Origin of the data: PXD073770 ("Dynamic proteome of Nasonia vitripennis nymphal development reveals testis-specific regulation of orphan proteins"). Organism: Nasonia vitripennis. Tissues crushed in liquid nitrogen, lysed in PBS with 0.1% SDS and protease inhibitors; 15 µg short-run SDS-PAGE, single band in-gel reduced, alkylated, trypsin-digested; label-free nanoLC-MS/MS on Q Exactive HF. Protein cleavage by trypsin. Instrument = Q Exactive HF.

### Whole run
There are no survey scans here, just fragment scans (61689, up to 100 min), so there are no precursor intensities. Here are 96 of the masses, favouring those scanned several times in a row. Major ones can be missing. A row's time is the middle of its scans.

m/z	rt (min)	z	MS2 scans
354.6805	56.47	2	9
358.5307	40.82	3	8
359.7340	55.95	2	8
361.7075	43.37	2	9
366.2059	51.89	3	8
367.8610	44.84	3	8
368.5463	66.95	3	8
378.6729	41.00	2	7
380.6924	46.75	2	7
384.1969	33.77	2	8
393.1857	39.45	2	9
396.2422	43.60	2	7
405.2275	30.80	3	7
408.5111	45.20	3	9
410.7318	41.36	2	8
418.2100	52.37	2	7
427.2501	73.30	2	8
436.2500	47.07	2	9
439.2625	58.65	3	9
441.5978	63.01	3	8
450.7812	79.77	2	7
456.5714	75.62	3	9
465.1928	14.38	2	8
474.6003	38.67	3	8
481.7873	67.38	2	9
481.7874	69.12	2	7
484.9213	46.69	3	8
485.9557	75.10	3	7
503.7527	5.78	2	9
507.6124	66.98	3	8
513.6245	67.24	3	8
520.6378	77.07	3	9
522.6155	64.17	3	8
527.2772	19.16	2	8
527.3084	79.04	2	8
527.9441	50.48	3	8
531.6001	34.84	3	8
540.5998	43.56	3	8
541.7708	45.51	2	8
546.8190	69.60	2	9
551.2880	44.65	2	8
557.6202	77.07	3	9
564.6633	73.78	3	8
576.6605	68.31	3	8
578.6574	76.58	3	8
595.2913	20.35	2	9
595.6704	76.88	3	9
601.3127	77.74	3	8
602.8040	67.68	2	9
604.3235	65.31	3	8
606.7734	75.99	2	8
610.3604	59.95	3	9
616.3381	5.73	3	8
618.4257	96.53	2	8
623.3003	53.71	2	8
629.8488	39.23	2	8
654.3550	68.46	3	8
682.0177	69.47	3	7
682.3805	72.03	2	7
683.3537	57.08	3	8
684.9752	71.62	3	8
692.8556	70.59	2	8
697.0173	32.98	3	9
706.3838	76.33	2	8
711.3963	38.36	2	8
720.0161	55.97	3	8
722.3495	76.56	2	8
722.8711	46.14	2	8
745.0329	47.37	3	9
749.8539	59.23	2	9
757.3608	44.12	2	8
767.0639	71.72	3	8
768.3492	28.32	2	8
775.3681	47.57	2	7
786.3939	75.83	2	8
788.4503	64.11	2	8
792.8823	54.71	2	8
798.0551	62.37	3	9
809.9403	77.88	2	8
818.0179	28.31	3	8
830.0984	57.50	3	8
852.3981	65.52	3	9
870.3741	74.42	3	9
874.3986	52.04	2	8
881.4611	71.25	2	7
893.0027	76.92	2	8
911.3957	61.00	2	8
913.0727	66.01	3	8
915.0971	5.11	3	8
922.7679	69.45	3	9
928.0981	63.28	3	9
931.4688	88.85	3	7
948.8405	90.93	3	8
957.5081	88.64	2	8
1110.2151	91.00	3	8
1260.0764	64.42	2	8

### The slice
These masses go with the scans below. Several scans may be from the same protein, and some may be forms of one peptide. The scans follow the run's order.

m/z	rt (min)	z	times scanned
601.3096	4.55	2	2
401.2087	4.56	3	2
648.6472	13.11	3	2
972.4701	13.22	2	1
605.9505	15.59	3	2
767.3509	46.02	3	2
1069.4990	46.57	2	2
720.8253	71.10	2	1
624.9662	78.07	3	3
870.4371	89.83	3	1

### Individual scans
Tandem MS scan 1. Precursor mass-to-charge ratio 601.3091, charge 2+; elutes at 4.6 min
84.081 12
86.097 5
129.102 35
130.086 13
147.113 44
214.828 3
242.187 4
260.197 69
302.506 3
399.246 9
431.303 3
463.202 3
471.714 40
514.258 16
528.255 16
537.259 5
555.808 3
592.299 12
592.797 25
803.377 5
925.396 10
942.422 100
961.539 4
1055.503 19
What it could be: {"RKNPNGC[+57.0215]DIK": "strong"}
Source protein: Chitin-binding type-2 domain-containing protein (100120933, A0A7M7QHH9)
Assigned peaks:
mz,ion
942.422,b8
260.197,y2
147.113,y1
471.714,b8++
129.102,y1-H2O
592.797,prec-NH3++
1055.503,b9
514.258,y9-H2O++
528.255,b9++
130.086,y1-NH3
592.299,prec-H2O++
84.081,immonium K-NH3
925.396,b8-NH3
399.246,b3
86.097,immonium L/I
803.377,y7
242.187,y2-H2O
463.202,b8-NH3++

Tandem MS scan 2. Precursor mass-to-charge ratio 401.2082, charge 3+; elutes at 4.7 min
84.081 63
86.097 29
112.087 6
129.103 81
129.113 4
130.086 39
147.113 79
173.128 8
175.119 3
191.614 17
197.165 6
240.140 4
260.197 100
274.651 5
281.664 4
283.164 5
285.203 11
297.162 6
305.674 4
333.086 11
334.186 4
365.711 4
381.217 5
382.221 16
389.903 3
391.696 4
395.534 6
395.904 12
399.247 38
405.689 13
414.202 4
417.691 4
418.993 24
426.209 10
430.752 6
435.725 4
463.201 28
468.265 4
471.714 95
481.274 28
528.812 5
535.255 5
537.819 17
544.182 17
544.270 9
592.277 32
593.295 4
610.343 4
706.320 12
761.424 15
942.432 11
The same neutral mass as scan 1, in a different charge state and at about the same time. The peaks in common include scan 1's b3, b8++, y1 and y2.
What it could be: {"RKNPNGC[+57.0215]DIK": "very strong"}
Source protein: Chitin-binding type-2 domain-containing protein (100120933, A0A7M7QHH9)
Assigned peaks:
mz,ion
260.197,y2
471.714,b8++
129.103,y1-H2O
147.113,y1
84.081,immonium K-NH3
130.086,y1-NH3
399.247,b3
592.277,y5
86.097,immonium L/I
463.201,b8-NH3++
544.182,internal PNGC[+57.0215]D
191.614,b3-NH3++
382.221,b3-NH3
405.689,b7-NH3++
706.320,y6
333.086,internal GC[+57.0215]D
285.203,b2
297.162,b5-NH3++
112.087,immonium R-NH3
395.534,prec-NH3+++
535.255,y4
610.343,b5
334.186,b6++
414.202,b7++
129.113,a1
240.140,b4-NH3++
305.674,b5++

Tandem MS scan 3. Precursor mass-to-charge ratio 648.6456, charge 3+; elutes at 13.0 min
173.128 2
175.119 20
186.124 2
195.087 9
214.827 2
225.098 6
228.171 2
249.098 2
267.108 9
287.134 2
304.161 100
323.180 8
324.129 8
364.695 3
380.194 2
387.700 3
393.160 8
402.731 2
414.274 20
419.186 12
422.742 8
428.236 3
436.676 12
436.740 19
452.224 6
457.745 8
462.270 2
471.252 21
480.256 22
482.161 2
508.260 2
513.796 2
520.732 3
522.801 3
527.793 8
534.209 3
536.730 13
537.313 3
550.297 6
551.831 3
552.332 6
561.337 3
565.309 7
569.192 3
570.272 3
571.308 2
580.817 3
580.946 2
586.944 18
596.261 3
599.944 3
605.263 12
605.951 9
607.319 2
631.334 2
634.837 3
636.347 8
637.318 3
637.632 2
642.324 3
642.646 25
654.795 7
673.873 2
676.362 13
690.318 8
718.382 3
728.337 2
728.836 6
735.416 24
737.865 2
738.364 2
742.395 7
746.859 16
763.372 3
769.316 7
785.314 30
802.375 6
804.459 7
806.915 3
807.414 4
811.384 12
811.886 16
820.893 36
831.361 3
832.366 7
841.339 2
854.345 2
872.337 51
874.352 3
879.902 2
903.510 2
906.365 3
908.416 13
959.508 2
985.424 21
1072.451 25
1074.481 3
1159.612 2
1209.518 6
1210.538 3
What it could be: {"KGHEIAVHSISHNDDER": "strong"}
Source protein: Chitin-binding type-2 domain-containing protein (100120933, A0A7M7QHH9)
Assigned peaks:
mz,ion
304.161,y2
872.337,y7
820.893,b15++
785.314,y6
642.646,prec-H2O+++
1072.451,y9
735.416,b7
480.256,b9++
471.252,b9-H2O++
985.424,y8
175.119,y1
436.740,b8++
586.944,y15+++
746.859,y13++
811.886,b15-H2O++
908.416,y16++
536.730,y9++
605.263,y10++
811.384,y14++
419.186,y3
436.676,y7++
267.108,internal HE
605.951,y16+++
195.087,internal GH
636.347,b6
393.160,y6++
690.318,y12++
527.793,b10-H2O++
323.180,b3
324.129,internal GHE
654.795,y11++
565.309,b5
452.224,b4
802.375,y14-H2O++
225.098,internal HS
1209.518,y10
763.372,b14++
596.261,y10-H2O++
534.209,y4
537.313,a5
718.382,b7-NH3
186.124,b2
482.161,internal HNDD
854.345,y7-H2O
1159.612,b11
738.364,y13-H2O++ 13C
959.508,b9
879.902,y15++
737.865,y13-H2O++
380.194,internal HEI
287.134,y2-NH3
571.308,b11-H2O++
249.098,internal HE-H2O

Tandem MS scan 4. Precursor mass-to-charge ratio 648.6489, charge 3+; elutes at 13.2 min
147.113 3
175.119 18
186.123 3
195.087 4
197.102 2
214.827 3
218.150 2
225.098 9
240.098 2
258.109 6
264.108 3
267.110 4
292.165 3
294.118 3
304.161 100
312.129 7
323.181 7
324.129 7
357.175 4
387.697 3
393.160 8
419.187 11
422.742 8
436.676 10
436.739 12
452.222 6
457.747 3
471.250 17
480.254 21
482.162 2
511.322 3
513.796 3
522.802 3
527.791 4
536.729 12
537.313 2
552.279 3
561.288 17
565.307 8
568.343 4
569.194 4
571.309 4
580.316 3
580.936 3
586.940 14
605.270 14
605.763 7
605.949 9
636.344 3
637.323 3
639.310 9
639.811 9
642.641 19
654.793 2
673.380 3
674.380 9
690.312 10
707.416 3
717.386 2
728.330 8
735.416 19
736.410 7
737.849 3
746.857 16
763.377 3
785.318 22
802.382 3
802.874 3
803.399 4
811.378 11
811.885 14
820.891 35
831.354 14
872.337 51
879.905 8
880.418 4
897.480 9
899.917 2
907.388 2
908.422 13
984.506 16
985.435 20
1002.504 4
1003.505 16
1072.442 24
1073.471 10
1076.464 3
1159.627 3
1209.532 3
The same precursor as scan 3 and at about the same time. Recurring here: that scan's y11++, y12++, y13++, y14++, y15++, y15+++, y16++ and y16+++.
What it could be: {"KGHEIAVHSISHNDDER": "very strong"}
Source protein: Chitin-binding type-2 domain-containing protein (100120933, A0A7M7QHH9)
Assigned peaks:
mz,ion
304.161,y2
872.337,y7
820.891,b15++
785.318,y6
480.254,b9++
985.435,y8
735.416,b7
642.641,prec-H2O+++
175.119,y1
471.250,b9-H2O++
746.857,y13++
811.885,b15-H2O++
586.940,y15+++
605.270,y10++
908.422,y16++
536.729,y9++
436.739,b8++
811.378,y14++
419.187,y3
436.676,y7++
690.312,y12++
225.098,internal HS
605.949,y16+++
565.307,b5
393.160,y6++
879.905,y15++
323.181,b3
324.129,internal GHE
452.222,b4
527.791,b10-H2O++
571.309,b11-H2O++
195.087,internal GH
267.110,internal HE
802.874,y14-NH3++
636.344,b6
1209.532,y10
580.316,b11++
802.382,y14-H2O++
186.123,b2
737.849,y13-H2O++
1159.627,b11
763.377,b14++
707.416,a7
537.313,a5
899.917,y16-NH3++
654.793,y11++
482.162,internal HNDD
197.102,internal HS-CO

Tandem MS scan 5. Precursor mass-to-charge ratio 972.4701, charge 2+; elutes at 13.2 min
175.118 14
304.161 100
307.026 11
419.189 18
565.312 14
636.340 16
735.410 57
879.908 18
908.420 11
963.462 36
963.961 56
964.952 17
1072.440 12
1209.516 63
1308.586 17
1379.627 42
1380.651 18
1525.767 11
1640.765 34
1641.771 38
The same neutral mass as scan 4, in a different charge state and at about the same time. The peaks in common include scan 4's b6, b7, y1, y2, y3, y10, y15++ and y16++.
What it could be: {"KGHEIAVHSISHNDDER": "very strong"}
Source protein: Chitin-binding type-2 domain-containing protein (100120933, A0A7M7QHH9)
Assigned peaks:
mz,ion
304.161,y2
1209.516,y10
735.410,b7
963.961,prec-NH3++
1379.627,y12
1641.771,b15 13C
963.462,prec-H2O++
1640.765,b15
879.908,y15++
419.189,y3
1308.586,y11
636.340,b6
565.312,b5
175.118,y1
1525.767,b14
908.420,y16++

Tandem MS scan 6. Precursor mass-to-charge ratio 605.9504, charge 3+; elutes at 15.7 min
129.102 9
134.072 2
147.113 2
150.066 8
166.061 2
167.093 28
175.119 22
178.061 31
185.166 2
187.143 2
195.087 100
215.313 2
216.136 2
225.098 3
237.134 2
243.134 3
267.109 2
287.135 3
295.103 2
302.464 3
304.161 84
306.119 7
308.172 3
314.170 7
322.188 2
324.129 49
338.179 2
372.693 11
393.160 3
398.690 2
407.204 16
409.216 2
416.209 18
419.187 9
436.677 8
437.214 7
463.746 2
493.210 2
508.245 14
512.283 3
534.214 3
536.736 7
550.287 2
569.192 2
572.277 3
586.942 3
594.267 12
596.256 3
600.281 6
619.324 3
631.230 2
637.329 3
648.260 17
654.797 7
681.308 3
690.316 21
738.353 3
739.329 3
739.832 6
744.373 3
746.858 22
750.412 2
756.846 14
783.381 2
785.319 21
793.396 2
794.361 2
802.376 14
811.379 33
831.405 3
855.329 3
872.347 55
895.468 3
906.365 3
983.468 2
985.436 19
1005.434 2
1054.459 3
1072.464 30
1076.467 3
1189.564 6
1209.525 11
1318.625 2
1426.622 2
Relative to scan 3, this peptide measures about 128.09 Da lighter. Recurring here: that scan's y9, y9++, y10, y11++, y12++, y13++, y14++ and y15+++. Moved by the same mass, divided by the ion's charge: that scan's b4 to 324.129 (b3 here), b5 to 437.214 (b4 here), b8++ to 372.693 (b7++ here), b9 to 831.405 (b8 here), b9++ to 416.209 (b8++ here).
What it could be: {"GHEIAVHSISHNDDER": "very strong"}
Source protein: Chitin-binding type-2 domain-containing protein (100120933, A0A7M7QHH9)
Assigned peaks:
mz,ion
195.087,b2
304.161,y2
872.347,y7
324.129,b3
811.379,y14++
1072.464,y9
167.093,a2
175.119,y1
746.858,y13++
785.319,y6
690.316,y12++
985.436,y8
416.209,b8++
648.260,y5
407.204,b8-H2O++
508.245,b5
756.846,b14++
802.376,y14-H2O++
372.693,b7++
1209.525,y10
419.187,y3
436.677,y7++
437.214,b4
654.797,y11++
314.170,internal EIA
306.119,b3-H2O
536.736,y9++
600.281,prec-NH3+++
744.373,b7
681.308,y12-H2O++
393.160,y6++
534.214,y4
831.405,b8
596.256,y10-H2O++
308.172,internal AVH
225.098,internal HS
586.942,y15+++
855.329,y7-NH3
738.353,y13-NH3++
1054.459,y9-H2O
243.134,internal EI
287.135,y2-NH3
338.179,internal HSI
237.134,internal VH
463.746,b9-H2O++
409.216,a4
631.230,y5-NH3
267.109,internal HE

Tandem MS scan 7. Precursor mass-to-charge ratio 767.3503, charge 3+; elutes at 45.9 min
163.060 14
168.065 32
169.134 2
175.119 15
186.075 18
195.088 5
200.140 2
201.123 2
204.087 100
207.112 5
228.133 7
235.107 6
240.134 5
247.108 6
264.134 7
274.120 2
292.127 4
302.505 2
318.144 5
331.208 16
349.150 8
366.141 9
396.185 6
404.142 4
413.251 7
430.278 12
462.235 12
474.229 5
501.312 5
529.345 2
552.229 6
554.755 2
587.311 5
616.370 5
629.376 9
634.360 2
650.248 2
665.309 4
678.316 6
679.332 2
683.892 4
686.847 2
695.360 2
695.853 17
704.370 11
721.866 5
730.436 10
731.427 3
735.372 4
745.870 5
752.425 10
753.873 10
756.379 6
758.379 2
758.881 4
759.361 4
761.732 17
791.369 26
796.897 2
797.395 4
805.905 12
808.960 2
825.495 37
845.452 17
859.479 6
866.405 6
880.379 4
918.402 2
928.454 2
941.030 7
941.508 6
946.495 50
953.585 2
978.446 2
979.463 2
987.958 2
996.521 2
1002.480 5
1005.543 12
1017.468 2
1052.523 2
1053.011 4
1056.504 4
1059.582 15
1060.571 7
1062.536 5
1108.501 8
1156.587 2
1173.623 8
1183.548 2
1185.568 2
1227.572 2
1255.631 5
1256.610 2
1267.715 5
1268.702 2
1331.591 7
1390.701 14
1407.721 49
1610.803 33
What it could be: {"YAN[+892.3172]LTDNSVVGVR": "strong"}
Source protein: Chitin-binding type-2 domain-containing protein (100120933, A0A7M7QHH9)
Assigned peaks:
mz,ion
204.087,ox HexNAc
946.495,y9
1407.721,Y0
1610.803,Y1
168.065,ox HexNAc-2H2O
186.075,ox HexNAc-H2O
845.452,y8
331.208,y3
175.119,y1
1059.582,y10
430.278,y4
462.235,b4
805.905,Y1++
704.370,Y0++
366.141,ox HexHexNAc
349.150,b3
1173.623,y11
413.251,y4-NH3
228.133,internal NL
235.107,b2
678.316,b6
207.112,a2
616.370,y6
587.311,y11++
529.345,y5
200.140,internal NL-CO
1156.587,y11-NH3
978.446,b9

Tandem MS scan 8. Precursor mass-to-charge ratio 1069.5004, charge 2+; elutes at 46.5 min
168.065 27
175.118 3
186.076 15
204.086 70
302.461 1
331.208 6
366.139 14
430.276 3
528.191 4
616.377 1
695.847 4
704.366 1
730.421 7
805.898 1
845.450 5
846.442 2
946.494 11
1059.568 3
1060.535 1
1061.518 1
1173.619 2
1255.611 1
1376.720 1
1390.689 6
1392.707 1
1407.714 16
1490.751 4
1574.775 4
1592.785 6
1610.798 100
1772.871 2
What it could be: {"YAN[+730.2644]LTDNSVVGVR": "strong"}
Source protein: Chitin-binding type-2 domain-containing protein (100120933, A0A7M7QHH9)
Assigned peaks:
mz,ion
1610.798,Y1
204.086,ox HexNAc
168.065,ox HexNAc-2H2O
1407.714,Y0
186.076,ox HexNAc-H2O
366.139,ox HexHexNAc
946.494,y9
730.421,y7
331.208,y3
845.450,y8
528.191,ox Hex2HexNAc
175.118,y1
1059.568,y10
430.276,y4
1173.619,y11
616.377,y6
805.898,Y1++
704.366,Y0++

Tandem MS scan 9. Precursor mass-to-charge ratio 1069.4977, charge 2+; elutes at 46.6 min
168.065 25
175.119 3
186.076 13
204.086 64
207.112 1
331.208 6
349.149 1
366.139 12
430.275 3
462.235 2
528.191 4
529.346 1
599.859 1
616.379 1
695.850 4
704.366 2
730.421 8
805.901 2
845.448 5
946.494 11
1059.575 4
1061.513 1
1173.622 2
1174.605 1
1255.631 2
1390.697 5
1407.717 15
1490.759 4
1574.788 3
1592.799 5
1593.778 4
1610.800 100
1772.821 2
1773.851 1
What it could be: {"YAN[+730.2644]LTDNSVVGVR": "strong"}
Source protein: Chitin-binding type-2 domain-containing protein (100120933, A0A7M7QHH9)
Assigned peaks:
mz,ion
1610.800,Y1
204.086,ox HexNAc
168.065,ox HexNAc-2H2O
1407.717,Y0
186.076,ox HexNAc-H2O
366.139,ox HexHexNAc
946.494,y9
730.421,y7
331.208,y3
845.448,y8
1059.575,y10
528.191,ox Hex2HexNAc
175.119,y1
430.275,y4
1173.622,y11
462.235,b4
704.366,Y0++
805.901,Y1++
349.149,b3
616.379,y6
529.346,y5
207.112,a2

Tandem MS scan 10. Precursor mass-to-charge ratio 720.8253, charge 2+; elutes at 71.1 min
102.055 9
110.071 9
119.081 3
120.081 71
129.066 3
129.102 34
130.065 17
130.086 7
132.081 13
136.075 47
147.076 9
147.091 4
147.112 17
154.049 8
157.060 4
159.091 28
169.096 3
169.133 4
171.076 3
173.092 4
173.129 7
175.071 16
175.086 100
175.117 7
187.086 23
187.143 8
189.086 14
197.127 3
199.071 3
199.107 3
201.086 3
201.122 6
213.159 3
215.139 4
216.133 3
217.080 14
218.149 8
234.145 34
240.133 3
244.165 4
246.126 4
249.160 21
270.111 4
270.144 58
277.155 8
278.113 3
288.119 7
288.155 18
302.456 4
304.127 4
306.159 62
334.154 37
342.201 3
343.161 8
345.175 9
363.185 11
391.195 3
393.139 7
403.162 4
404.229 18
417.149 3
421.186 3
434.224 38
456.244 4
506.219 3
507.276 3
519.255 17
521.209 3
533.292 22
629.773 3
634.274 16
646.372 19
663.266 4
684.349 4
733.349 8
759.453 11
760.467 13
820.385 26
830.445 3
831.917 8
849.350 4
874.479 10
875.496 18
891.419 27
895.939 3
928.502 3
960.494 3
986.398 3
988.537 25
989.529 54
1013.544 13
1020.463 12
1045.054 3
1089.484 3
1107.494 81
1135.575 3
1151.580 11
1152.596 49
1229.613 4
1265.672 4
What it could be: {"FWSEASVDDWAK": "very strong"}
Source protein: Chitin-binding type-2 domain-containing protein (100120933, A0A7M7QHH9)
Assigned peaks:
mz,ion
1107.494,y10
120.081,immonium F
306.159,a2
334.154,b2
129.102,y1-H2O
159.091,immonium W
891.419,y8
820.385,y7
404.229,y3
519.255,y4
147.112,y1
1020.463,y9
102.055,immonium E
733.349,y6
218.149,y2
130.086,y1-NH3
288.119,internal SEA
201.122,y2-NH3
403.162,internal WSE
1089.484,y10-H2O
421.186,b3
Probable second peptide in the scan: SSLYNDLLVAESK (2+), giving b2 175.071, y2 234.145, b3 288.155, y3 363.185, y4 434.224, y5 533.292, y6 646.372

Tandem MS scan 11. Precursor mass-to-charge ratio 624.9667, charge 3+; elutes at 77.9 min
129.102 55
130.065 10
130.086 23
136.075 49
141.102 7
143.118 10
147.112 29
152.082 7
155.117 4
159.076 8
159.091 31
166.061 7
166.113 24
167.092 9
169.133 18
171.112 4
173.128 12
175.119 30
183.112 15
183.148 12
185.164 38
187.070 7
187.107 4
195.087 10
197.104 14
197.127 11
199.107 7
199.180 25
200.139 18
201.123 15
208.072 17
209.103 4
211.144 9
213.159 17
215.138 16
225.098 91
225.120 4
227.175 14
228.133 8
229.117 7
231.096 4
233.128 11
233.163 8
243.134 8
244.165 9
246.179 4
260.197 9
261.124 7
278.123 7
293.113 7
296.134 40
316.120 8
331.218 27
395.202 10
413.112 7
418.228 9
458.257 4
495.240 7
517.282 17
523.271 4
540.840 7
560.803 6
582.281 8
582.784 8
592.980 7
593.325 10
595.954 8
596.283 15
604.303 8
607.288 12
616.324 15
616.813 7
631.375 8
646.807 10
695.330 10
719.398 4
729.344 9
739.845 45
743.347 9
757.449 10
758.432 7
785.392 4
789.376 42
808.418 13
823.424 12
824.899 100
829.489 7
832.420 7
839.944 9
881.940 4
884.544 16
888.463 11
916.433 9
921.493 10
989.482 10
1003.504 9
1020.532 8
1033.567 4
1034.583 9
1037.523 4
What it could be: {"SHAVWEMVMNELDRR": "very strong"}
Source protein: Chitin-binding type-2 domain-containing protein (100120933, A0A7M7QHH9)
Assigned peaks:
mz,ion
824.899,y13++
225.098,b2
739.845,y11++
789.376,y12++
296.134,b3
159.091,immonium W
175.119,y1
331.218,y2
166.113,y2++
596.283,y14+++ 13C
197.104,a2
646.807,y10++
395.202,b4
916.433,y7-NH3
582.784,y9++ 13C
595.954,y14+++
582.281,y9++
278.123,b3-H2O
785.392,y6-NH3

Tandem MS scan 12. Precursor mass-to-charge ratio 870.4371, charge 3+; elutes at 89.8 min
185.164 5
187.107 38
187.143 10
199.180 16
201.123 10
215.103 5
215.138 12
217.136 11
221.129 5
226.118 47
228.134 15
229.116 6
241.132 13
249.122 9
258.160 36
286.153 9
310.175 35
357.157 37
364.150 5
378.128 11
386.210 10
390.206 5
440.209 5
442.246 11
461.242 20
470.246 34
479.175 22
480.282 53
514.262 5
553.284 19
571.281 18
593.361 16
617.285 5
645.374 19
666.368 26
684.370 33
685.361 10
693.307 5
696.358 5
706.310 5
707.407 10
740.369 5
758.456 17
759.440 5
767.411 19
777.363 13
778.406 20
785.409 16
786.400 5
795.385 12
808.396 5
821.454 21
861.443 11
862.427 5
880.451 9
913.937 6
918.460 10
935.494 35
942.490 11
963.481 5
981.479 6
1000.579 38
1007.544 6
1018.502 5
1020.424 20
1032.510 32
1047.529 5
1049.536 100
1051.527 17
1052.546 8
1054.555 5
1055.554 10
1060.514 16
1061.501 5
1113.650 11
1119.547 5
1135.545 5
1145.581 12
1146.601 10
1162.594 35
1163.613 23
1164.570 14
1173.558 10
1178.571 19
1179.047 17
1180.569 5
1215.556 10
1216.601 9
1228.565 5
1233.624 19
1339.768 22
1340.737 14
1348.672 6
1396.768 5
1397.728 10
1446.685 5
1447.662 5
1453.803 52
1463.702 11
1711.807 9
What it could be: {"DVPQMITITFDDAINNNNIGLYK": "very strong"}
Source protein: Chitin-binding type-2 domain-containing protein (100120933, A0A7M7QHH9)
Assigned peaks:
mz,ion
1049.536,y9
480.282,y4
187.107,a2
357.157,internal PQM
310.175,y2
935.494,y8
470.246,internal PQMI
684.370,internal PQMITI
1032.510,y9-NH3
479.175,internal TFDD
821.454,y7
593.361,y5
1145.581,y10-NH3
378.128,internal FDD
1463.702,y13
918.460,y8-NH3
707.407,y6
1146.601,b10
880.451,b8-H2O
1711.807,y15
1348.672,y12
215.103,b2
440.209,b4
1446.685,y13-NH3
364.150,internal TFD
1447.662,b13
963.481,y17++

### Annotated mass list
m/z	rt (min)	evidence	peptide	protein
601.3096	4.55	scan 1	RKNPNGC[+57.0215]DIK	Chitin-binding type-2 domain-containing protein (A0A7M7QHH9)
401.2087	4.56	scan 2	RKNPNGC[+57.0215]DIK	Chitin-binding type-2 domain-containing protein (A0A7M7QHH9)
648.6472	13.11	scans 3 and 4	KGHEIAVHSISHNDDER	Chitin-binding type-2 domain-containing protein (A0A7M7QHH9)
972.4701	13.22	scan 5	KGHEIAVHSISHNDDER	Chitin-binding type-2 domain-containing protein (A0A7M7QHH9)
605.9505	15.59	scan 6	GHEIAVHSISHNDDER	Chitin-binding type-2 domain-containing protein (A0A7M7QHH9)
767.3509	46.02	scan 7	YAN[+892.3172]LTDNSVVGVR	Chitin-binding type-2 domain-containing protein (A0A7M7QHH9)
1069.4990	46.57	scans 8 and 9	YAN[+730.2644]LTDNSVVGVR	Chitin-binding type-2 domain-containing protein (A0A7M7QHH9)
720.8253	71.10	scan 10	FWSEASVDDWAK	Chitin-binding type-2 domain-containing protein (A0A7M7QHH9)
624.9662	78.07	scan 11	SHAVWEMVMNELDRR	Chitin-binding type-2 domain-containing protein (A0A7M7QHH9)
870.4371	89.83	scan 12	DVPQMITITFDDAINNNNIGLYK	Chitin-binding type-2 domain-containing protein (A0A7M7QHH9)

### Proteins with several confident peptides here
- Scans 1, 2, 3, 4, 5, 6, 7, 8, 9, 10, 11 and 12: 7 peptides of Chitin-binding type-2 domain-containing protein (100120933, A0A7M7QHH9). These scans cover residues 197-219, 226-235, 256-284, 296-308 and 367-381 of its 541 residues.